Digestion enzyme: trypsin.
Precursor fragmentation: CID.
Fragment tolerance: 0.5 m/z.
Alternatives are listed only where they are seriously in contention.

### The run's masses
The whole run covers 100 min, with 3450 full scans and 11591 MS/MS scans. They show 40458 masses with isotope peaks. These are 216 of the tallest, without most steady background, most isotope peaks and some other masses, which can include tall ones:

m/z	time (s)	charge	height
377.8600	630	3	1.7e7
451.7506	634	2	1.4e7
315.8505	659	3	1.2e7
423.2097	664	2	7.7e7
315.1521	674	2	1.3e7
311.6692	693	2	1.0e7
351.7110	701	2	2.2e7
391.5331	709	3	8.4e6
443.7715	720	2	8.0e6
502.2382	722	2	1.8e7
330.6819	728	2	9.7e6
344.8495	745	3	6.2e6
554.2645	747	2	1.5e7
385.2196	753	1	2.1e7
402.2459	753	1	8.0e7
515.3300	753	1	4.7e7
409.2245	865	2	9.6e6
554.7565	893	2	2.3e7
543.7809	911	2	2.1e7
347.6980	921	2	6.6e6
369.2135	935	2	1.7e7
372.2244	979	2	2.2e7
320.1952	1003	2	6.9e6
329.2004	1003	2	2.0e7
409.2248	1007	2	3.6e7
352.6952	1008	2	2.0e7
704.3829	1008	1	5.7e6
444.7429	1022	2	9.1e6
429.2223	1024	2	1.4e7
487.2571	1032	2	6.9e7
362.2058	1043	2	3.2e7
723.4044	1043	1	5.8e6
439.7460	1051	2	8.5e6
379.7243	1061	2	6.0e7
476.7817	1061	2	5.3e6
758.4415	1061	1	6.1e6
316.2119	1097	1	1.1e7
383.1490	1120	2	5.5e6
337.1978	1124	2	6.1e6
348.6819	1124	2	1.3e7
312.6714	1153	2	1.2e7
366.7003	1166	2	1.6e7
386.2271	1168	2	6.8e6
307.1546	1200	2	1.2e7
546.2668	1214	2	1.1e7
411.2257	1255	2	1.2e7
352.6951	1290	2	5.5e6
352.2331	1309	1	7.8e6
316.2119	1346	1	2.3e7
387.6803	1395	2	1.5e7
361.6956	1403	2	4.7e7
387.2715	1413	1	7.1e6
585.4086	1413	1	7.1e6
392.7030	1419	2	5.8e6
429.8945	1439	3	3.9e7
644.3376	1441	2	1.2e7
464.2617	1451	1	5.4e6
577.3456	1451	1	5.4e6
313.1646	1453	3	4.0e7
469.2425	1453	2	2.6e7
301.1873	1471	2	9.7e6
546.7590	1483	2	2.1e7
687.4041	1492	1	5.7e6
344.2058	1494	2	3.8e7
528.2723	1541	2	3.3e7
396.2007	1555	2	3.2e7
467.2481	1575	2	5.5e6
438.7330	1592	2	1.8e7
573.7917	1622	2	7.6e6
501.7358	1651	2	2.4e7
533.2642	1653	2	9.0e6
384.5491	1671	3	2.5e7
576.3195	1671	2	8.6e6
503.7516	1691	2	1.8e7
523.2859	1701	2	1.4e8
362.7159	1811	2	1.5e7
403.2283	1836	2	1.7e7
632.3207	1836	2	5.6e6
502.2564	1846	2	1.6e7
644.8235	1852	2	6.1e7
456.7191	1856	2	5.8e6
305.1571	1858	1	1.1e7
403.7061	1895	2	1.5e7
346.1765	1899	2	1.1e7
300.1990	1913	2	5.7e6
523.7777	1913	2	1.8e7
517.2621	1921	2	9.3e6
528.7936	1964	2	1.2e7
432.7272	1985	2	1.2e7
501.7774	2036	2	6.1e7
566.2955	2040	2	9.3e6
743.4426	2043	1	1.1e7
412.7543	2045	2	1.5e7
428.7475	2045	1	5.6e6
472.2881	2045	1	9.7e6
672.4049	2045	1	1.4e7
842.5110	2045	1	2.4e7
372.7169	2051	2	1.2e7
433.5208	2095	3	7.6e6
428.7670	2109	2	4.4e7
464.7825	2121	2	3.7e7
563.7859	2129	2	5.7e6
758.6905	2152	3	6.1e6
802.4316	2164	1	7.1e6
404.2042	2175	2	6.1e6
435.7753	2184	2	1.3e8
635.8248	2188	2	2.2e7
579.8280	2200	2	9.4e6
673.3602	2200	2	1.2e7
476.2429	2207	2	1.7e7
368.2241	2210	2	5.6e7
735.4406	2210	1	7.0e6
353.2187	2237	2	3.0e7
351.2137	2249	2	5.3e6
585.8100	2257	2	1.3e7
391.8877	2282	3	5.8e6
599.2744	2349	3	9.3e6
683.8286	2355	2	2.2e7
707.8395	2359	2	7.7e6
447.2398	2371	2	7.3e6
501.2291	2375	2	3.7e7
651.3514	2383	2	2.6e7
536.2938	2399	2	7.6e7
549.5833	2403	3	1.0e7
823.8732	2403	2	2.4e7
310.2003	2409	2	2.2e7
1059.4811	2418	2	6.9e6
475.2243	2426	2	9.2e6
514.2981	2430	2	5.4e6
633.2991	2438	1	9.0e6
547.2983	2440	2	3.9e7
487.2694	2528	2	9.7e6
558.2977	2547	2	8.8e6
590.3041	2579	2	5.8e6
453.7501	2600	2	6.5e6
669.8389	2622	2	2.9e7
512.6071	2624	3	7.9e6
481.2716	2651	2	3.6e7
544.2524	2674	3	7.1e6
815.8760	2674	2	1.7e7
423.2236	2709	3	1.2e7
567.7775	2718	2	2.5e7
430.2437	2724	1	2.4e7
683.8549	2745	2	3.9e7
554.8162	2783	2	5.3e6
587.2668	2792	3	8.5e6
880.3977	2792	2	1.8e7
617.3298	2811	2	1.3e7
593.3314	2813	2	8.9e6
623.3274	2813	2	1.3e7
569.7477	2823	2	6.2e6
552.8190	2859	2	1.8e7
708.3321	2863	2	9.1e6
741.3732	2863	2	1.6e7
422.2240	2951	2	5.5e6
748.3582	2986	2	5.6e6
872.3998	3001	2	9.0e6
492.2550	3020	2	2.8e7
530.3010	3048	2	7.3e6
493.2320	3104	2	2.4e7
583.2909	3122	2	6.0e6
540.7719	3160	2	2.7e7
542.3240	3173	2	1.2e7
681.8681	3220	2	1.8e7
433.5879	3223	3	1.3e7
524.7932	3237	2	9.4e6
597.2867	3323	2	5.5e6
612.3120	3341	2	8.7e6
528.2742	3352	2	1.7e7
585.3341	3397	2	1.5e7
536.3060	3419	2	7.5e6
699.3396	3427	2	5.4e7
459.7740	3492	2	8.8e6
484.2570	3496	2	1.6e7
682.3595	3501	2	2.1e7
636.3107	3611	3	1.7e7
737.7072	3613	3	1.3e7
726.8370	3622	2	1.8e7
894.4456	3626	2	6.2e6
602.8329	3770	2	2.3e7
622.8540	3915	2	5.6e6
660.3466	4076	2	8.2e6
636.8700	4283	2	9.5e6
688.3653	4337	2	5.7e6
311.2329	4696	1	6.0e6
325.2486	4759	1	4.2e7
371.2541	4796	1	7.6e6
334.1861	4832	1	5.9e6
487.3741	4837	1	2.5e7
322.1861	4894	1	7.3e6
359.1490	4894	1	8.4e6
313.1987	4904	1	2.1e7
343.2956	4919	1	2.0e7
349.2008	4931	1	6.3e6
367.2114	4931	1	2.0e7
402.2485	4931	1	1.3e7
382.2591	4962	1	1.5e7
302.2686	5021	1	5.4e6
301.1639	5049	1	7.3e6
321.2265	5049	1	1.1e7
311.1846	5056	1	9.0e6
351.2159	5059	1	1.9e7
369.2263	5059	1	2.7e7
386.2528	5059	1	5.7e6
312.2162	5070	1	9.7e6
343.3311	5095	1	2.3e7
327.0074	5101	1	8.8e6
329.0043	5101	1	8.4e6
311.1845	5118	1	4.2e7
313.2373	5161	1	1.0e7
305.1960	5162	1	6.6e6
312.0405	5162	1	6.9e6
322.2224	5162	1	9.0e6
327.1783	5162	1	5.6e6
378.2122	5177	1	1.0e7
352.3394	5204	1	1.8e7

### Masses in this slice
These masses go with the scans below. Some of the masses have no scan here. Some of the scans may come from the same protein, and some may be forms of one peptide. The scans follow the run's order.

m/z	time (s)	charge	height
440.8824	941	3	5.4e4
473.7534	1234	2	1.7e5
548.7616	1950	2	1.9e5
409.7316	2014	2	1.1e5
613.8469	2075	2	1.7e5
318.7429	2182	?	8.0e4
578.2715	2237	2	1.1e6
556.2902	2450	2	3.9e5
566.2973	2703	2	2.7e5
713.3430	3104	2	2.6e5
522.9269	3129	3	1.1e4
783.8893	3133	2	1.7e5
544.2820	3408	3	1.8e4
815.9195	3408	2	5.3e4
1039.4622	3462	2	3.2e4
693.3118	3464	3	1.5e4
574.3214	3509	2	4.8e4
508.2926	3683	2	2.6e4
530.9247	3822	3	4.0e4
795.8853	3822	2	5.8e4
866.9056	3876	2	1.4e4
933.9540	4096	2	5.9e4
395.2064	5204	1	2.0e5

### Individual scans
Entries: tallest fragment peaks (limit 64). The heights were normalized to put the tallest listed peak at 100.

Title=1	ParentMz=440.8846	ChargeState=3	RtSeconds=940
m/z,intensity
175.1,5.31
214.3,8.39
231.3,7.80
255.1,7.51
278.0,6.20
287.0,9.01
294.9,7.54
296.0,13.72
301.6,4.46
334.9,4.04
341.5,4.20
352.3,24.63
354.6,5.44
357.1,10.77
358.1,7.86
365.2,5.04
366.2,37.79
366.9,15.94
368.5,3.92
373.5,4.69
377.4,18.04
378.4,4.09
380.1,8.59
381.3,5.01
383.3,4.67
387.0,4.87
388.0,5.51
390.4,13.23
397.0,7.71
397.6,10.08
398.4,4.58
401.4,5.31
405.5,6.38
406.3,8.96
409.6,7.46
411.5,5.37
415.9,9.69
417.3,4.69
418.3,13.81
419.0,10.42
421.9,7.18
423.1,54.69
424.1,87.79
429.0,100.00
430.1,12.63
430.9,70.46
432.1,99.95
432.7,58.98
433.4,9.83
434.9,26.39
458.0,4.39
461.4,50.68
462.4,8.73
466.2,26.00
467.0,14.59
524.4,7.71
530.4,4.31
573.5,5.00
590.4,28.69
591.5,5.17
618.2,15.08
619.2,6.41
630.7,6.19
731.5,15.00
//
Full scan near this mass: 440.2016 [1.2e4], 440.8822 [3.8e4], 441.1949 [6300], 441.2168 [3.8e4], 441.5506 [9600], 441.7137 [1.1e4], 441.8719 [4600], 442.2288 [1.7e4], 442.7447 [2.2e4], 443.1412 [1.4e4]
Annotation:
| m/z | ion |
|---|---|
| 175.1 | y1 |
| 296.0 | y5^2 |
| 352.3 | y6^2 |
| 366.2 | b6^2 |
| 388.0 | y7^2 |
| 390.4 | y3 |
| 430.9 | b7^2 |
| 432.1 | b3 |
| 461.4 | y4 |
| 462.4 | y4 M+1 |
| 466.2 | b8^2 |
| 590.4 | y5 |
| 591.5 | y5 M+1 |
| 618.2 | b5 |
| 619.2 | b5 M+1 |
| 731.5 | b6 |
Peptide candidates:
1. M(ox)RQDALEAQSR 99%

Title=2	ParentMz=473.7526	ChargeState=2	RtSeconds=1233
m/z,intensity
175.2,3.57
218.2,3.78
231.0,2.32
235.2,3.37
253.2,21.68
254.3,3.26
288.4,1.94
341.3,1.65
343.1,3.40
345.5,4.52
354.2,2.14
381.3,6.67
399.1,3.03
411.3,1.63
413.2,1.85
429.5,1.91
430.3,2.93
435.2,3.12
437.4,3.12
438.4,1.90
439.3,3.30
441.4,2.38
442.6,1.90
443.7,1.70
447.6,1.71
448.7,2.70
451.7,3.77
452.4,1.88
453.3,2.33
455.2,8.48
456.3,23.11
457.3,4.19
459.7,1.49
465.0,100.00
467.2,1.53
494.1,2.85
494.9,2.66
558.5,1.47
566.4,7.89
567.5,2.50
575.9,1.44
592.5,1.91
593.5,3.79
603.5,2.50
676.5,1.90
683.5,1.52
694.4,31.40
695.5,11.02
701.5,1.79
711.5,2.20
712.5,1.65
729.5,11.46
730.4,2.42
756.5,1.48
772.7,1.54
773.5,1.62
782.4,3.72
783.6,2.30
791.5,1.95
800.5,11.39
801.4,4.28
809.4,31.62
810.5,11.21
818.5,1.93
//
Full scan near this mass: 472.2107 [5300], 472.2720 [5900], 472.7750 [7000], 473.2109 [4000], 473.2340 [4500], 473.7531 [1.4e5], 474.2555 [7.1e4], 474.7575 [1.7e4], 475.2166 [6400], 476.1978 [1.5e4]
Annotation:
| m/z | ion |
|---|---|
| 218.2 | y2 |
| 235.2 | b2-H2O |
| 253.2 | b2 |
| 354.2 | b3 |
| 381.3 | y3 |
| 435.2 | b4-H2O |
| 453.3 | b4 |
| 465.0 | precursor-H2O^2 |
| 566.4 | b5 |
| 567.5 | b5 M+1 |
| 593.5 | y5 |
| 694.4 | y6 |
| 695.5 | y6 M+1 |
| 711.5 | b6-H2O |
| 729.5 | b6 |
| 730.4 | b6 M+1 |
| 782.4 | b7-H2O |
| 783.6 | b7-H2O M+1 |
| 800.5 | b7 |
| 801.4 | b7 M+1 |
| 809.4 | y7 |
| 810.5 | y7 M+1 |
Peptide candidates:
1. HDTVLYAK 99%

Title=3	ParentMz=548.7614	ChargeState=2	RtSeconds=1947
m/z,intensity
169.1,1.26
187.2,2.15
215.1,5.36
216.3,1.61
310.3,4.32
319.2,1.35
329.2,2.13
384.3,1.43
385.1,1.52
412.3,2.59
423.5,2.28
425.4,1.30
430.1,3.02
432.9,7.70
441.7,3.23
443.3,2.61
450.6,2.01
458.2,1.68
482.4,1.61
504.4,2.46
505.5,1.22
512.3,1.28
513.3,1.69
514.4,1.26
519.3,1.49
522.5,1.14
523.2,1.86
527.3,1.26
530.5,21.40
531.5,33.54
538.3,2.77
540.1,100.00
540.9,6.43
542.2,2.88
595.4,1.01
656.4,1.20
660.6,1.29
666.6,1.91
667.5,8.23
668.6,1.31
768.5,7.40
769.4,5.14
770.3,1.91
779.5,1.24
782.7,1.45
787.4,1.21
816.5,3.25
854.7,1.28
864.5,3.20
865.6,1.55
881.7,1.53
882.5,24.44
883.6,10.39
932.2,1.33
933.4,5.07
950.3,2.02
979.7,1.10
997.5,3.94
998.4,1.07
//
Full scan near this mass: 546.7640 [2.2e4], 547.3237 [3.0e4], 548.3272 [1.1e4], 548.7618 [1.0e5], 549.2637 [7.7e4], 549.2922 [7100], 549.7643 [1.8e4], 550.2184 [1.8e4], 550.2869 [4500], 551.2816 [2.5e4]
Annotation:
| m/z | ion |
|---|---|
| 187.2 | a2 |
| 215.1 | b2 |
| 310.3 | y2 |
| 329.2 | b3 |
| 412.3 | b4-H2O |
| 423.5 | y3 |
| 430.1 | b4 |
| 441.7 | y7^2 |
| 538.3 | y4 |
| 540.1 | precursor-H2O^2 |
| 542.2 | b5-NH3 |
| 667.5 | y5 |
| 668.6 | y5 M+1 |
| 768.5 | y6 |
| 864.5 | y7-H2O |
| 865.6 | y7-H2O M+1 |
| 882.5 | y7 |
| 883.6 | y7 M+1 |
| 933.4 | b8-NH3 |
| 950.3 | b8 |
| 997.5 | y8 |
| 998.4 | y8 M+1 |
Peptide candidates:
1. VDNTEDLYK 99%

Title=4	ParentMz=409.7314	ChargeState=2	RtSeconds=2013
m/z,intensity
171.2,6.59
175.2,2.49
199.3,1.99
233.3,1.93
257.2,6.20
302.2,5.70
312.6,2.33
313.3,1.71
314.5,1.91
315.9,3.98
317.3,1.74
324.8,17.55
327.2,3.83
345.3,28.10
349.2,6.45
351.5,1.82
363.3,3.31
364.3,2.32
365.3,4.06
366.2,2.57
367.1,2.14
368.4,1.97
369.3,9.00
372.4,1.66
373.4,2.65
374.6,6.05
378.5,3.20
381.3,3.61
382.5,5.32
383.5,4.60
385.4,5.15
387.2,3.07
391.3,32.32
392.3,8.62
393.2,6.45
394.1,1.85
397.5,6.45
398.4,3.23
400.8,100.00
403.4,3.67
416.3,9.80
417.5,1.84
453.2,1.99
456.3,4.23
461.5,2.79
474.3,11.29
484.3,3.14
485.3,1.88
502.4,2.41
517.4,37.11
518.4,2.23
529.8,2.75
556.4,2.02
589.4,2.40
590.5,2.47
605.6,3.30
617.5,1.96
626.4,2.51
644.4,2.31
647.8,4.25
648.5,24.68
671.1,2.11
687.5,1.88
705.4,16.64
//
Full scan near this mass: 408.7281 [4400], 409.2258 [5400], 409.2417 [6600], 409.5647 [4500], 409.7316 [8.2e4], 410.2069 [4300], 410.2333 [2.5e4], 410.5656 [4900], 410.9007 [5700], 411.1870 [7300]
Annotation:
| m/z | ion |
|---|---|
| 171.2 | b2 |
| 175.2 | y1 |
| 302.2 | b3 |
| 324.8 | y6^2 |
| 345.3 | y3 |
| 400.8 | precursor-H2O^2 |
| 416.3 | y4 |
| 417.5 | y4 M+1 |
| 456.3 | b5-H2O |
| 474.3 | b5 |
| 517.4 | y5 |
| 518.4 | y5 M+1 |
| 626.4 | b7-H2O |
| 644.4 | b7 |
| 648.5 | y6 |
| 705.4 | y7 |
Peptide candidates:
1. LGMTAGIR 99%

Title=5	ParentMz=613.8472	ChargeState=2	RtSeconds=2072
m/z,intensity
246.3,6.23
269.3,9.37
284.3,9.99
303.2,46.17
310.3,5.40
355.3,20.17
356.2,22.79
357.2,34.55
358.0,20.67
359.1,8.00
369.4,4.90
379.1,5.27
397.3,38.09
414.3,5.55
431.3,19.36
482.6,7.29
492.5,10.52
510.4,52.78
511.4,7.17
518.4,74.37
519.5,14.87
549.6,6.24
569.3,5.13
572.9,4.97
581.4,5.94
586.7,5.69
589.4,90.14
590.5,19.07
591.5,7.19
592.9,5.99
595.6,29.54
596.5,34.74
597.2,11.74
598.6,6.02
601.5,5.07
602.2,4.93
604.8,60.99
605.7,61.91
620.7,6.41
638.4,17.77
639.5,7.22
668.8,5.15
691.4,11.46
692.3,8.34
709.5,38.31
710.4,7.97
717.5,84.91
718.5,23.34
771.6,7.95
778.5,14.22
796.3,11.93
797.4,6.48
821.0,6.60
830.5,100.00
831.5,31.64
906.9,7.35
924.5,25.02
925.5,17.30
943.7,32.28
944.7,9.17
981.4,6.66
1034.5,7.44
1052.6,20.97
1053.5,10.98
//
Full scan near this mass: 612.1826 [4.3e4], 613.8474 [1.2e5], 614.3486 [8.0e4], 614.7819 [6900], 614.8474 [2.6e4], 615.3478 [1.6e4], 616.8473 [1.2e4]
Annotation:
| m/z | ion |
|---|---|
| 246.3 | y2 |
| 284.3 | b3 |
| 303.2 | y3 |
| 369.4 | a4 |
| 397.3 | b4 |
| 414.3 | y4-NH3 |
| 431.3 | y4 |
| 492.5 | b5-H2O |
| 510.4 | b5 |
| 511.4 | b5 M+1 |
| 518.4 | y5 |
| 519.5 | y5 M+1 |
| 589.4 | y6 |
| 590.5 | y6 M+1 |
| 604.8 | precursor-H2O^2 |
| 638.4 | b6 |
| 639.5 | b6 M+1 |
| 691.4 | b7-H2O |
| 709.5 | b7 |
| 710.4 | b7 M+1 |
| 717.5 | y7 |
| 718.5 | y7 M+1 |
| 778.5 | b8-H2O |
| 830.5 | y8 |
| 831.5 | y8 M+1 |
| 924.5 | b9 |
| 925.5 | b9 M+1 |
| 943.7 | y9 |
| 944.7 | y9 M+1 |
| 981.4 | b10 |
| 1052.6 | b11 |
| 1053.5 | b11 M+1 |
Peptide candidates:
1. SPVILQASQGAR 99%

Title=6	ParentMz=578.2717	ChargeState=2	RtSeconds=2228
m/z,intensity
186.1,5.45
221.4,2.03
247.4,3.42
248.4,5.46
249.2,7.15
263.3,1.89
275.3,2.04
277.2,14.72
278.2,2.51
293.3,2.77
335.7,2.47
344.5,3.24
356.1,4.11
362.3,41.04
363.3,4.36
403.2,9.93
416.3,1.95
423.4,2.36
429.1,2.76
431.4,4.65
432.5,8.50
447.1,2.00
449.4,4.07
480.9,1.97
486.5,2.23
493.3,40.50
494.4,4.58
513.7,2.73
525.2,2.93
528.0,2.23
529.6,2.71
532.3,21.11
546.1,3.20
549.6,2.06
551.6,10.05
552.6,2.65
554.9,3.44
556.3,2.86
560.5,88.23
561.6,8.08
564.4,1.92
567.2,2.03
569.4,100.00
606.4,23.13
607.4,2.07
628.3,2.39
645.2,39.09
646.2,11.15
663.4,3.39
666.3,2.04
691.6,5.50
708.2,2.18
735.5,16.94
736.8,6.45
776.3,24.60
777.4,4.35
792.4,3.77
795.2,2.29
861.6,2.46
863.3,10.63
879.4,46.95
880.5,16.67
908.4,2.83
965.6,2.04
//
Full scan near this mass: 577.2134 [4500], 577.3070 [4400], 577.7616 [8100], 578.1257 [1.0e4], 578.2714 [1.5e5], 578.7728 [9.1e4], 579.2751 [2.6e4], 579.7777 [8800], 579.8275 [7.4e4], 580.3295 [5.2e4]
Annotation:
| m/z | ion |
|---|---|
| 248.4 | y2 |
| 275.3 | b2-H2O |
| 293.3 | b2 |
| 362.3 | y3 |
| 363.3 | y3 M+1 |
| 403.2 | b3-H2O |
| 432.5 | y7^2 |
| 493.3 | y4 |
| 494.4 | y4 M+1 |
| 532.3 | b4-H2O |
| 569.4 | precursor-H2O^2 |
| 606.4 | y5 |
| 607.4 | y5 M+1 |
| 663.4 | b5 |
| 735.5 | y6 |
| 776.3 | b6-H2O |
| 863.3 | y7 |
| 908.4 | b7 |
Peptide candidates:
1. EYQELMNTK 95%

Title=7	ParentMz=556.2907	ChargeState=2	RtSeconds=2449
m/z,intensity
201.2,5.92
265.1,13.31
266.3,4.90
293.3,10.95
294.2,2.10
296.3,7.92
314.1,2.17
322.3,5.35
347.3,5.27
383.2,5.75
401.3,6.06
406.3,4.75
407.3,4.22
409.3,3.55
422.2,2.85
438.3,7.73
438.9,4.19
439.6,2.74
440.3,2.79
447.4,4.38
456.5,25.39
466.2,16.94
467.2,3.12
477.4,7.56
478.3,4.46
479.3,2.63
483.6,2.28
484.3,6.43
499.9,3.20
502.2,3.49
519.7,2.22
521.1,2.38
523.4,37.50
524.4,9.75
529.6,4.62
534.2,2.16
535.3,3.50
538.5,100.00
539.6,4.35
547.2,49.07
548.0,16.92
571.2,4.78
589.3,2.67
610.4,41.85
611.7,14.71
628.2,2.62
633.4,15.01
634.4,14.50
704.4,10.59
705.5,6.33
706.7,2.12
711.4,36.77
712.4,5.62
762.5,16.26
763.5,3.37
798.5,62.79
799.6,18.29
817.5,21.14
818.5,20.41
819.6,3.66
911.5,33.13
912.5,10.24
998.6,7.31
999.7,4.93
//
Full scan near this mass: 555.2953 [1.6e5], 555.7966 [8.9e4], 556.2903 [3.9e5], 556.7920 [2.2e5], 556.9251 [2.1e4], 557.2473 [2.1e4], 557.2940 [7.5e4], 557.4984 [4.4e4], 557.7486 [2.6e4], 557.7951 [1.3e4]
Annotation:
| m/z | ion |
|---|---|
| 201.2 | b2 |
| 296.3 | b3-H2O |
| 322.3 | y2 |
| 383.2 | b4-H2O |
| 401.3 | b4 |
| 409.3 | y3 |
| 456.5 | y9^2 |
| 466.2 | y4 |
| 467.2 | y4 M+1 |
| 484.3 | b5-H2O |
| 499.9 | y10^2 |
| 523.4 | y5 |
| 524.4 | y5 M+1 |
| 547.2 | precursor-H2O^2 |
| 610.4 | y6 |
| 711.4 | y7 |
| 712.4 | y7 M+1 |
| 762.5 | a9 |
| 798.5 | y8 |
| 799.6 | y8 M+1 |
| 911.5 | y9 |
| 912.5 | y9 M+1 |
| 998.6 | y10 |
| 999.7 | y10 M+1 |
Peptide candidates:
1. ISISTSGGSFR 99%

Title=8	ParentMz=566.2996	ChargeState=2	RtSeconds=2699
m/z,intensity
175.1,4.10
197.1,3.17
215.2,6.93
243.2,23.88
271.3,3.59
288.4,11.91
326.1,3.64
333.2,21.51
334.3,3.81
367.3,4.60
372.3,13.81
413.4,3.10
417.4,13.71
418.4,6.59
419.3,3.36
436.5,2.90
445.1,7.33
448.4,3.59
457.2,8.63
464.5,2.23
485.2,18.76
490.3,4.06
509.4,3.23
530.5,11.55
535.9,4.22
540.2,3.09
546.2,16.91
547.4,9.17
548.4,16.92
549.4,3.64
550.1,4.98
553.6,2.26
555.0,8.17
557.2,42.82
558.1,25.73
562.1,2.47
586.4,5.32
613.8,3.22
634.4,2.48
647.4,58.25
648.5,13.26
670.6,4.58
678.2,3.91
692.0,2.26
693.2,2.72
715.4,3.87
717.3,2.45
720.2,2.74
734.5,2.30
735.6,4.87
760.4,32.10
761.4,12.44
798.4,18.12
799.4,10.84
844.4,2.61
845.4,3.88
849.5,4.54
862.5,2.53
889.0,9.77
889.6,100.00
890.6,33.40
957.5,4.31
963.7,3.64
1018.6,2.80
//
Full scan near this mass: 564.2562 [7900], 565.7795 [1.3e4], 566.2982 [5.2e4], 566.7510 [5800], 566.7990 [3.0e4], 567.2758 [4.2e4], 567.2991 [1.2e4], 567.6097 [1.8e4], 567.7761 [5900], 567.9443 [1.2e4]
Annotation:
| m/z | ion |
|---|---|
| 175.1 | y1 |
| 215.2 | a2 |
| 243.2 | b2 |
| 271.3 | y2-NH3 |
| 288.4 | y2 |
| 372.3 | b3 |
| 417.4 | y3 |
| 485.2 | b4 |
| 546.2 | y4 |
| 557.2 | precursor-H2O^2 |
| 586.4 | b5 |
| 647.4 | y5 |
| 648.5 | y5 M+1 |
| 715.4 | b6 |
| 760.4 | y6 |
| 761.4 | y6 M+1 |
| 844.4 | b7 |
| 889.6 | y7 |
| 890.6 | y7 M+1 |
| 957.5 | b8 |
| 1018.6 | y8 |
Peptide candidates:
1. LEEITEEIR 99%

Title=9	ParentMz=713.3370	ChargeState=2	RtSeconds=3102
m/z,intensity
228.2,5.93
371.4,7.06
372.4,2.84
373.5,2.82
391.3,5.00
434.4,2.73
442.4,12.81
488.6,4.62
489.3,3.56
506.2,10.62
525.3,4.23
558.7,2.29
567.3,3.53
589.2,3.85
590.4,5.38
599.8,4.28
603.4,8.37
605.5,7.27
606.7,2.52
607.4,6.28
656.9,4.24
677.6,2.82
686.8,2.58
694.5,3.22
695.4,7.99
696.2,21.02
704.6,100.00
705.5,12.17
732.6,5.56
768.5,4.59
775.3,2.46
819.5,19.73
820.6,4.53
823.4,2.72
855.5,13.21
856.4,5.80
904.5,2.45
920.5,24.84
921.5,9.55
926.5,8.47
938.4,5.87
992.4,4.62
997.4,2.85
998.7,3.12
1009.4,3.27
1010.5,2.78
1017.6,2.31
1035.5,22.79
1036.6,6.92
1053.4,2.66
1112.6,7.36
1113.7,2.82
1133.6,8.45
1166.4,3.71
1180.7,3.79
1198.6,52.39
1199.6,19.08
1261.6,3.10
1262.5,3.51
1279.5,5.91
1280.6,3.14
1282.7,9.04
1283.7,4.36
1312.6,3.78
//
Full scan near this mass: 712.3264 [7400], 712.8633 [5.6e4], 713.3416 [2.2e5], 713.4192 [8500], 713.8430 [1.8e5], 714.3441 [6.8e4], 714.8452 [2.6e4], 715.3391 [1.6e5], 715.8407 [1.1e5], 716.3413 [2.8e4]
Annotation:
| m/z | ion |
|---|---|
| 228.2 | b2 |
| 391.3 | b3 |
| 489.3 | b4-NH3 |
| 506.2 | b4 |
| 589.2 | b5-H2O |
| 599.8 | y10^2 |
| 603.4 | y5 |
| 607.4 | b5 |
| 656.9 | y11^2 |
| 704.6 | precursor-H2O^2 |
| 819.5 | y7 |
| 820.6 | y7 M+1 |
| 823.4 | b7 |
| 920.5 | y8 |
| 921.5 | y8 M+1 |
| 938.4 | b8 |
| 1035.5 | y9 |
| 1036.6 | y9 M+1 |
| 1053.4 | b9 |
| 1166.4 | b10 |
| 1180.7 | y10-H2O |
| 1198.6 | y10 |
| 1199.6 | y10 M+1 |
| 1261.6 | b11-H2O |
| 1262.5 | b11-NH3 |
| 1279.5 | b11 |
| 1280.6 | b11 M+1 |
| 1312.6 | y11 |
Peptide candidates:
1. INYDTSEDDLLK 90%

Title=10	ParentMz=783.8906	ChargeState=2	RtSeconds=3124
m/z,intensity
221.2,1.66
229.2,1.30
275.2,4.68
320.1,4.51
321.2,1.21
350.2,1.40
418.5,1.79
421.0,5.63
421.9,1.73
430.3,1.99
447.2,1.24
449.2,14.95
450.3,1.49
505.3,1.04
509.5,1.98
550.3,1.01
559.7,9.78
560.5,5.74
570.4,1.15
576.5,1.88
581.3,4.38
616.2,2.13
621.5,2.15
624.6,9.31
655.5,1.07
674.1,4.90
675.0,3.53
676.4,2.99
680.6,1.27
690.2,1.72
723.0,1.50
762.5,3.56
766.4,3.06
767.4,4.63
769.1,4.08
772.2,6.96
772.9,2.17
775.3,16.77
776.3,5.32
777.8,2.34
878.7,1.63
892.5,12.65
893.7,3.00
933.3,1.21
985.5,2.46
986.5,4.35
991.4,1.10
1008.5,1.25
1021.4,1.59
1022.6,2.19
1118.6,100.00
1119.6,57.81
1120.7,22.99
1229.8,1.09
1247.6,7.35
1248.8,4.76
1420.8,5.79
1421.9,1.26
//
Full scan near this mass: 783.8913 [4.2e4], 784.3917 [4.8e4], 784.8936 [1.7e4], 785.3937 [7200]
Annotation:
| m/z | ion |
|---|---|
| 320.1 | b3 |
| 421.0 | a4 |
| 449.2 | b4 |
| 450.3 | b4 M+1 |
| 559.7 | y10^2 |
| 581.3 | y5 |
| 624.6 | y11^2 |
| 674.1 | y12^2 |
| 772.2 | b7 |
| 892.5 | y8 |
| 893.7 | y8 M+1 |
| 986.5 | b9 |
| 1118.6 | y10 |
| 1119.6 | y10 M+1 |
| 1247.6 | y11 |
| 1248.8 | y11 M+1 |
| 1420.8 | b13 |
| 1421.9 | b13 M+1 |
Peptide candidates:
1. GYVEPEPDVYTGLK 99%

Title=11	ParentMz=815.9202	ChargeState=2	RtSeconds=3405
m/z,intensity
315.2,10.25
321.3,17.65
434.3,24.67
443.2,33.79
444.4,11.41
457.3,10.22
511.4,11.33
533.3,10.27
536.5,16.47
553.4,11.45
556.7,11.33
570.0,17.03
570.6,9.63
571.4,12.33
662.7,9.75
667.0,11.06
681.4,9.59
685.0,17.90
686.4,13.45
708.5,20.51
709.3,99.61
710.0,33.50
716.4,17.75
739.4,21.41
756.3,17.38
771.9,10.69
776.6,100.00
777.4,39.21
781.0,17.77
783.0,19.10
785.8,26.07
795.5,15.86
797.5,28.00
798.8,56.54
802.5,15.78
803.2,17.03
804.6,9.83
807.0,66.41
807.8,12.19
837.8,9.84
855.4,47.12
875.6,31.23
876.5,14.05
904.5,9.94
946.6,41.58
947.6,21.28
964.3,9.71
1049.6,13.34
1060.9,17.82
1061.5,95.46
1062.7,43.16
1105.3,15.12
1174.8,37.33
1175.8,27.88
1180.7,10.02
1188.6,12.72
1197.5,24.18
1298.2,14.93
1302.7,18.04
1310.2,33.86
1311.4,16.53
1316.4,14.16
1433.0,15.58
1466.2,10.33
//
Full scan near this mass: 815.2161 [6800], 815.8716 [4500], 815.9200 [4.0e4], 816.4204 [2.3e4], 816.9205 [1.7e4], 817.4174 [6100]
Annotation:
| m/z | ion |
|---|---|
| 321.3 | y3 |
| 434.3 | y4 |
| 457.3 | b4 |
| 533.3 | y5 |
| 553.4 | b5-NH3 |
| 716.4 | y13^2 |
| 739.4 | b7-NH3 |
| 756.3 | b7 |
| 776.6 | y7 |
| 777.4 | y7 M+1 |
| 807.0 | precursor-H2O^2 |
| 855.4 | b8 |
| 875.6 | y8 |
| 876.5 | y8 M+1 |
| 946.6 | y9 |
| 947.6 | y9 M+1 |
| 1061.5 | y10 |
| 1062.7 | y10 M+1 |
| 1174.8 | y11 |
| 1175.8 | y11 M+1 |
| 1180.7 | b11-NH3 |
| 1197.5 | b11 |
| 1302.7 | y12 |
Peptide candidates:
1. AQEQIDAVNEVLSSK 99%

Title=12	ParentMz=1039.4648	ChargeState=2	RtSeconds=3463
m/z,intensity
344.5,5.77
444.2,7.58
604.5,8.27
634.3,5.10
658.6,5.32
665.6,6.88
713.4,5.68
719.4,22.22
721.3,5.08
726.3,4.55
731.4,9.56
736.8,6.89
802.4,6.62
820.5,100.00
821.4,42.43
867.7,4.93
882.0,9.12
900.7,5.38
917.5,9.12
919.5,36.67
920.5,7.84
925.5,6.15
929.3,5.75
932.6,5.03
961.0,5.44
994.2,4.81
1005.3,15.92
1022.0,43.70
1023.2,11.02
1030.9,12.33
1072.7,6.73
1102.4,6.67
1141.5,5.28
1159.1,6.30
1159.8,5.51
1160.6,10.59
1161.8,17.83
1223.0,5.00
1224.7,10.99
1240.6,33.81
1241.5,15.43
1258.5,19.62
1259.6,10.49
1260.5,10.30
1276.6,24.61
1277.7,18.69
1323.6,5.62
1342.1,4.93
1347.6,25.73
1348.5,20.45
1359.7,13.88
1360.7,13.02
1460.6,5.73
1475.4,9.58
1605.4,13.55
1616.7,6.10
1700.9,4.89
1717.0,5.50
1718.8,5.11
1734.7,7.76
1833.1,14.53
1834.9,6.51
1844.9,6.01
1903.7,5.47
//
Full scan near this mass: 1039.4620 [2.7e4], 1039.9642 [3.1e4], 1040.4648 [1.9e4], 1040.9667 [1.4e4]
Annotation:
| m/z | ion |
|---|---|
| 604.5 | y5 |
| 665.6 | y12-H2O^2 |
| 713.4 | b8-H2O |
| 719.4 | y6 |
| 731.4 | b8 |
| 820.5 | y7 |
| 821.4 | y7 M+1 |
| 867.7 | y16^2 |
| 917.5 | b10 |
| 919.5 | y8 |
| 920.5 | y8 M+1 |
| 1030.9 | precursor-H2O^2 |
| 1141.5 | b12-H2O |
| 1159.8 | b12 |
| 1161.8 | y10 |
| 1240.6 | b13-H2O |
| 1241.5 | b13-H2O M+1 |
| 1258.5 | b13 |
| 1259.6 | b13 M+1 |
| 1276.6 | y11 |
| 1277.7 | y11 M+1 |
| 1347.6 | y12 |
| 1348.5 | y12 M+1 |
| 1359.7 | b14 |
| 1360.7 | b14 M+1 |
| 1460.6 | y13 |
| 1700.9 | b17-NH3 |
| 1717.0 | y16-NH3 |
| 1844.9 | y17-H2O |
| 1903.7 | b19 |
Peptide candidates:
1. GSAEEGSLADELVTDNEDAR 99%

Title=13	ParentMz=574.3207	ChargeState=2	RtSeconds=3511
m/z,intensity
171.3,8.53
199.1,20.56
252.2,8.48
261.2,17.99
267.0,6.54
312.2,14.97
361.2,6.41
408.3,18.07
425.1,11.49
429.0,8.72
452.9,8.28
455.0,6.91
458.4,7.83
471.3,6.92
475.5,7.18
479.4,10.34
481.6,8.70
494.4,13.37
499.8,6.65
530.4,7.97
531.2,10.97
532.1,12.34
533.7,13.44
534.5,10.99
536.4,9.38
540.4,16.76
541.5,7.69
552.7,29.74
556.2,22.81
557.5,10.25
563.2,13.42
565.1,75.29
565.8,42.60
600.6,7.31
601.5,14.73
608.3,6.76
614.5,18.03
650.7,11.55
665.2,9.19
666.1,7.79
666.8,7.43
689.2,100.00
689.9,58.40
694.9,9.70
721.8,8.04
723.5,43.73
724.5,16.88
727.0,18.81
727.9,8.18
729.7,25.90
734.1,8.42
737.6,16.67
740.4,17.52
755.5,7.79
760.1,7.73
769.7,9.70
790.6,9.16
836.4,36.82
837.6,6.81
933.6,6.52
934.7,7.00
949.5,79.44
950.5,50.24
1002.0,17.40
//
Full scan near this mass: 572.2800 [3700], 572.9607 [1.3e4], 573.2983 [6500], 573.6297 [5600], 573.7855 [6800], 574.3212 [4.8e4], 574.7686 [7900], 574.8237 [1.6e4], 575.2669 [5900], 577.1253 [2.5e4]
Annotation:
| m/z | ion |
|---|---|
| 171.3 | a2 |
| 199.1 | b2 |
| 261.2 | y2 |
| 312.2 | b3 |
| 408.3 | y3 |
| 475.5 | y8^2 |
| 479.4 | y4 |
| 540.4 | b5 |
| 541.5 | b5 M+1 |
| 565.1 | precursor-H2O^2 |
| 608.3 | y5 |
| 723.5 | y6 |
| 724.5 | y6 M+1 |
| 740.4 | b7 |
| 836.4 | y7 |
| 837.6 | y7 M+1 |
| 949.5 | y8 |
| 950.5 | y8 M+1 |
Peptide candidates:
1. VVILDEAFNK 99%

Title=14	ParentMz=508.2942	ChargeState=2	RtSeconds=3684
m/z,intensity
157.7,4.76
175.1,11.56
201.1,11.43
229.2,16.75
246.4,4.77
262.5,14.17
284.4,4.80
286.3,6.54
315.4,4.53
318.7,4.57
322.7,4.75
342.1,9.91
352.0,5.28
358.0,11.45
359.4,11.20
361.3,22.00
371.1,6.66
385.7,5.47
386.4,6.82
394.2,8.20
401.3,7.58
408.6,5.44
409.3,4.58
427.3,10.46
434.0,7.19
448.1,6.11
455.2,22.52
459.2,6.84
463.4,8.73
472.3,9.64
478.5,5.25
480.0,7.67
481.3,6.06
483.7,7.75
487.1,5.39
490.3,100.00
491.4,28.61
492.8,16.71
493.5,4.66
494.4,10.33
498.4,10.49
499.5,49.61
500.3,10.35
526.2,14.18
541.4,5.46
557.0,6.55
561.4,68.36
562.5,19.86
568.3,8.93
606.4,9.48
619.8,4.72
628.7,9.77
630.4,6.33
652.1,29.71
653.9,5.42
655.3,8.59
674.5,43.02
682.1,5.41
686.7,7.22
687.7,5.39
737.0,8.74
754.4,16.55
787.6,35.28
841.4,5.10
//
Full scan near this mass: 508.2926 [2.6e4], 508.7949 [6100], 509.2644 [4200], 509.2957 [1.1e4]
Annotation:
| m/z | ion |
|---|---|
| 175.1 | y1 |
| 201.1 | a2 |
| 229.2 | b2 |
| 342.1 | b3 |
| 361.3 | y3 |
| 394.2 | y7^2 |
| 455.2 | b4 |
| 472.3 | y4-H2O |
| 490.3 | y4 |
| 491.4 | y4 M+1 |
| 499.5 | precursor-H2O^2 |
| 526.2 | b5 |
| 561.4 | y5 |
| 562.5 | y5 M+1 |
| 655.3 | b6 |
| 674.5 | y6 |
| 754.4 | b7 |
| 787.6 | y7 |
| 841.4 | b8 |
Peptide candidates:
1. LDILAEVSR 99%

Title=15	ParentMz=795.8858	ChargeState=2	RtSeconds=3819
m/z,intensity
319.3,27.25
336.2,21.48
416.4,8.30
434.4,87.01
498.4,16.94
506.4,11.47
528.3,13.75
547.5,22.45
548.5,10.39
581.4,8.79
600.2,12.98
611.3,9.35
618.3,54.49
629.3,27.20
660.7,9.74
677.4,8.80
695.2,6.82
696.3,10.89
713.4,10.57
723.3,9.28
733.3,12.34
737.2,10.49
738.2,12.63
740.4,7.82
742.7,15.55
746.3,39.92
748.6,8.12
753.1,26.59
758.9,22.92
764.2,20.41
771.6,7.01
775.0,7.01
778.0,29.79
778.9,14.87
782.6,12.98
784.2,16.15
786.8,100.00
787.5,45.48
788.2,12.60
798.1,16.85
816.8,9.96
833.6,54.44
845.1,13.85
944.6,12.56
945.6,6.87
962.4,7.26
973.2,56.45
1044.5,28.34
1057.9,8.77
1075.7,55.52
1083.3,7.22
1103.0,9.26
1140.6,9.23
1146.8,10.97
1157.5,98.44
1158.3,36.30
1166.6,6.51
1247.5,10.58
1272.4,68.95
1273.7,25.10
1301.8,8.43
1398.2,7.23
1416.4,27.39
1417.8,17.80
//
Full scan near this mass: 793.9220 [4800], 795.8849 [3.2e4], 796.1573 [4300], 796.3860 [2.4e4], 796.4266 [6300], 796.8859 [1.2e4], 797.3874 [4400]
Annotation:
| m/z | ion |
|---|---|
| 319.3 | y3 |
| 434.4 | y4 |
| 498.4 | b5-H2O |
| 547.5 | y5 |
| 548.5 | y5 M+1 |
| 600.2 | y6-H2O |
| 611.3 | b6-H2O |
| 618.3 | y6 |
| 629.3 | b6 |
| 740.4 | b7-H2O |
| 746.3 | y7 |
| 786.8 | precursor-H2O^2 |
| 833.6 | y8 |
| 962.4 | y9 |
| 973.2 | b9 |
| 1044.5 | b10 |
| 1075.7 | y10 |
| 1140.6 | b11-NH3 |
| 1157.5 | b11 |
| 1247.5 | y12 |
| 1272.4 | b12 |
Peptide candidates:
1. DEVTALESQALDGSR 99%

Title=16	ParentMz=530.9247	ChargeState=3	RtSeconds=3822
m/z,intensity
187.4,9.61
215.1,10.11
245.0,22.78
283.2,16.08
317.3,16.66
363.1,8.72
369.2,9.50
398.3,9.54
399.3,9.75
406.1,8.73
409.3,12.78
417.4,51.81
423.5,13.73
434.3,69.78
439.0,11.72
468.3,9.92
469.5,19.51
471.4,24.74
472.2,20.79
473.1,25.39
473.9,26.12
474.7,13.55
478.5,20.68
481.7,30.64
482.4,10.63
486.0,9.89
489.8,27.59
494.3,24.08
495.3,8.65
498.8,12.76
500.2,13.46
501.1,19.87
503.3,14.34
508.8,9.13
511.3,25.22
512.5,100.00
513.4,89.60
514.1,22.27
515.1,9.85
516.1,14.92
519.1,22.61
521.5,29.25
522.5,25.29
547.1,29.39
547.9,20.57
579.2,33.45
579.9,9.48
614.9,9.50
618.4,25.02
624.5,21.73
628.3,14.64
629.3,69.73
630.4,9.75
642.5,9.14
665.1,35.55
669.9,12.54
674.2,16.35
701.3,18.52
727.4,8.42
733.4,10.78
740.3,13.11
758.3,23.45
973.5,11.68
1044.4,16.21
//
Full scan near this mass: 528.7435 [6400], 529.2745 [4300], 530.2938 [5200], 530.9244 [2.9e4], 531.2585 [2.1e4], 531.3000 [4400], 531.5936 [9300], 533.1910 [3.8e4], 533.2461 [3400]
The same neutral mass as scan 15, in a different charge state and at about the same time. Recurring here: scan 15's b6, b9, b10, y4, y5 and y6.
Annotation:
| m/z | ion |
|---|---|
| 245.0 | b2 |
| 417.4 | y8^2 |
| 423.5 | b8^2 |
| 434.3 | y4 |
| 481.7 | y9^2 |
| 516.1 | b5 |
| 547.1 | y5 |
| 579.2 | b11^2 |
| 618.4 | y6 |
| 624.5 | y12^2 |
| 629.3 | b6 |
| 630.4 | b6 M+1 |
| 674.2 | y13^2 |
| 758.3 | b7 |
| 973.5 | b9 |
| 1044.4 | b10 |
Peptide candidates:
1. DEVTALESQALDGSR 99%

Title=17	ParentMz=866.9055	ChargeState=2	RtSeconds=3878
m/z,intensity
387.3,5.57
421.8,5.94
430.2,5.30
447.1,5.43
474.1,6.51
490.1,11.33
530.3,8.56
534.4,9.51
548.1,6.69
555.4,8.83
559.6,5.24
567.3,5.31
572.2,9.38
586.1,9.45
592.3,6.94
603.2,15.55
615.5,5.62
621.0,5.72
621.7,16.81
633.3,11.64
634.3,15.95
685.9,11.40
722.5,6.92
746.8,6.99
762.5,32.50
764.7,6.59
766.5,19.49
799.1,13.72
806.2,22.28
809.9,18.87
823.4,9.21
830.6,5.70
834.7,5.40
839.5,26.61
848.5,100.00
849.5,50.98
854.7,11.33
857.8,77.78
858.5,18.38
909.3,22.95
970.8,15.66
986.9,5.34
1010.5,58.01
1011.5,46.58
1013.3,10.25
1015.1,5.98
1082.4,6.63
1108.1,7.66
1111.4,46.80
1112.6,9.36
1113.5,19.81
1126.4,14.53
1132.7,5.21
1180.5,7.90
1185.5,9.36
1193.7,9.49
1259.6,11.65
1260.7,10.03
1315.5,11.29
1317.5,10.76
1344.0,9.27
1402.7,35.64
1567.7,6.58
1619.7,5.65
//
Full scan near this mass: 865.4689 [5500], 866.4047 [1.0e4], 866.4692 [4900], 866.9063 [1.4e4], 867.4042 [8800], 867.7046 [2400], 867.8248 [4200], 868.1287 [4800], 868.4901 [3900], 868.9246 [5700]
Annotation:
| m/z | ion |
|---|---|
| 474.1 | b5 |
| 603.2 | b6-H2O |
| 615.5 | y5-H2O |
| 633.3 | y5 |
| 722.5 | b7 |
| 762.5 | y6 |
| 766.5 | y13^2 |
| 809.9 | y14^2 |
| 823.4 | b8 |
| 857.8 | precursor-H2O^2 |
| 909.3 | y7 |
| 1010.5 | y8 |
| 1011.5 | y8 M+1 |
| 1111.4 | y9 |
| 1315.5 | y11 |
| 1402.7 | y12 |
| 1567.7 | b14-H2O |
Peptide candidates:
1. LSESGFTTFEDEIEK selected as M+1 99%

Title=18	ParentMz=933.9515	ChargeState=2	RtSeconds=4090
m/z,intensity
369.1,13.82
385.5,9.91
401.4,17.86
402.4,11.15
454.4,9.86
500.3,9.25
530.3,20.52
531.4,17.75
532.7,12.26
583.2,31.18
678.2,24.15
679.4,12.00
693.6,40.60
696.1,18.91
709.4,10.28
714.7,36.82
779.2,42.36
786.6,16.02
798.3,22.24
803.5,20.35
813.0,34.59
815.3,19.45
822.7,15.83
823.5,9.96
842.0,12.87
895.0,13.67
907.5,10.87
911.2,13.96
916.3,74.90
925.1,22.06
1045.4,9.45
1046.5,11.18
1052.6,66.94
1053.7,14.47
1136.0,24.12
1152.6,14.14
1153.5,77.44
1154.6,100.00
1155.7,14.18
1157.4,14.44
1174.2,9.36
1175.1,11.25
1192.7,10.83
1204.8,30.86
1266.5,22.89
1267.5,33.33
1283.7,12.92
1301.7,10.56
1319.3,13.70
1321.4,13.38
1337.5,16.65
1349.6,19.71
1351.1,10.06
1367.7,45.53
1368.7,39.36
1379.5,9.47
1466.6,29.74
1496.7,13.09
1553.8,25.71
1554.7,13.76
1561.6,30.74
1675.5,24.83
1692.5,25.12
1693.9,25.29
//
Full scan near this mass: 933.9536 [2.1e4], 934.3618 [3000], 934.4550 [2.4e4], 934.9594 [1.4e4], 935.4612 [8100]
Annotation:
| m/z | ion |
|---|---|
| 401.4 | y3 |
| 500.3 | b5 |
| 530.3 | y4 |
| 583.2 | b6-H2O |
| 693.6 | y5 |
| 813.0 | y14^2 |
| 815.3 | b8 |
| 822.7 | y6 |
| 823.5 | y6 M+1 |
| 925.1 | precursor-H2O^2 |
| 1045.4 | b10 |
| 1052.6 | y8 |
| 1053.7 | y8 M+1 |
| 1153.5 | y9 |
| 1266.5 | y10 |
| 1337.5 | b12 |
| 1349.6 | y11-H2O |
| 1367.7 | y11 |
| 1368.7 | y11 M+1 |
| 1466.6 | b13 |
| 1496.7 | y12 |
| 1553.8 | y13 |
| 1554.7 | y13 M+1 |
| 1561.6 | b14-H2O |
Peptide candidates:
1. ELAGETLTDDEYELIR 99%

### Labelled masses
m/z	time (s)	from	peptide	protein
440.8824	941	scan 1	M(ox)RQDALEAQSR	Uncharacterized protein YPO0396 (A0A1M6G3Y7)
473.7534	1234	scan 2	HDTVLYAK	DUF3160 domain-containing protein (A0A1M6BJ46)
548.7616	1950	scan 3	VDNTEDLYK	Uncharacterized protein YPO0396 (A0A1M6G3Y7)
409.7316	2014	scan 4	LGMTAGIR	Fructose-bisphosphate aldolase (A0A1M5ZZD1)
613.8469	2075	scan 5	SPVILQASQGAR	Fructose-bisphosphate aldolase (A0A1M5ZZD1)
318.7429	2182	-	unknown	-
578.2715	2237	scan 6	EYQELMNTK	KRT5 of Homo sapiens (or a close relative), a contaminant
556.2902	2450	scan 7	ISISTSGGSFR	KRT5 of Homo sapiens (or a close relative), a contaminant
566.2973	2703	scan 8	LEEITEEIR	Uncharacterized protein YPO0396 (A0A1M6G3Y7)
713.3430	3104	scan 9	INYDTSEDDLLK	DUF3160 domain-containing protein (A0A1M6BJ46)
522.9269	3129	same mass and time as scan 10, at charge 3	GYVEPEPDVYTGLK	DUF3160 domain-containing protein (A0A1M6BJ46)
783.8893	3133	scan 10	GYVEPEPDVYTGLK	DUF3160 domain-containing protein (A0A1M6BJ46)
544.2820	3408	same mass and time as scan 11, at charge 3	AQEQIDAVNEVLSSK	Uncharacterized protein YPO0396 (A0A1M6G3Y7)
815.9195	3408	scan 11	AQEQIDAVNEVLSSK	Uncharacterized protein YPO0396 (A0A1M6G3Y7)
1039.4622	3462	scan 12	GSAEEGSLADELVTDNEDAR	Uncharacterized protein YPO0396 (A0A1M6G3Y7)
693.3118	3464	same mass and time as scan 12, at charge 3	GSAEEGSLADELVTDNEDAR	Uncharacterized protein YPO0396 (A0A1M6G3Y7)
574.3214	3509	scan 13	VVILDEAFNK	Uncharacterized protein YPO0396 (A0A1M6G3Y7)
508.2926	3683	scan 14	LDILAEVSR	Fructose-bisphosphate aldolase (A0A1M5ZZD1)
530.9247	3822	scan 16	DEVTALESQALDGSR	Uncharacterized protein YPO0396 (A0A1M6G3Y7)
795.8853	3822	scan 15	DEVTALESQALDGSR	Uncharacterized protein YPO0396 (A0A1M6G3Y7)
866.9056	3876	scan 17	LSESGFTTFEDEIEK selected as M+1	Uncharacterized protein YPO0396 (A0A1M6G3Y7)
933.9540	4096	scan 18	ELAGETLTDDEYELIR	DUF3160 domain-containing protein (A0A1M6BJ46)
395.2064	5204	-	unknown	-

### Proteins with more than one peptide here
- Scans 1, 3, 8, 11, 12, 13, 15, 16 and 17: 8 peptides of Uncharacterized protein YPO0396 (SAMN02745229_04020, A0A1M6G3Y7, Butyrivibrio fibrisolvens). These scans cover residues 553-572, 585-593, 715-723, 748-762, 798-808, 846-860, 884-898 and 1045-1054 of its 1122 residues.
- Scans 2, 9, 10 and 18: 4 peptides of DUF3160 domain-containing protein (SAMN02745229_03167, A0A1M6BJ46, Butyrivibrio fibrisolvens). These scans cover residues 295-306, 536-543, 560-573 and 614-629 of its 757 residues.
- Scans 4, 5 and 14: 3 peptides of Fructose-bisphosphate aldolase (SAMN02745229_02846, A0A1M5ZZD1, Butyrivibrio fibrisolvens). These scans cover residues 43-54, 196-204 and 264-271 of its 312 residues.
- Scans 6 and 7: 2 peptides of Keratin, type II cytoskeletal 5 (KRT5, P13647, Homo sapiens), a common contaminant. These scans cover residues 74-84 and 452-460 of its 590 residues.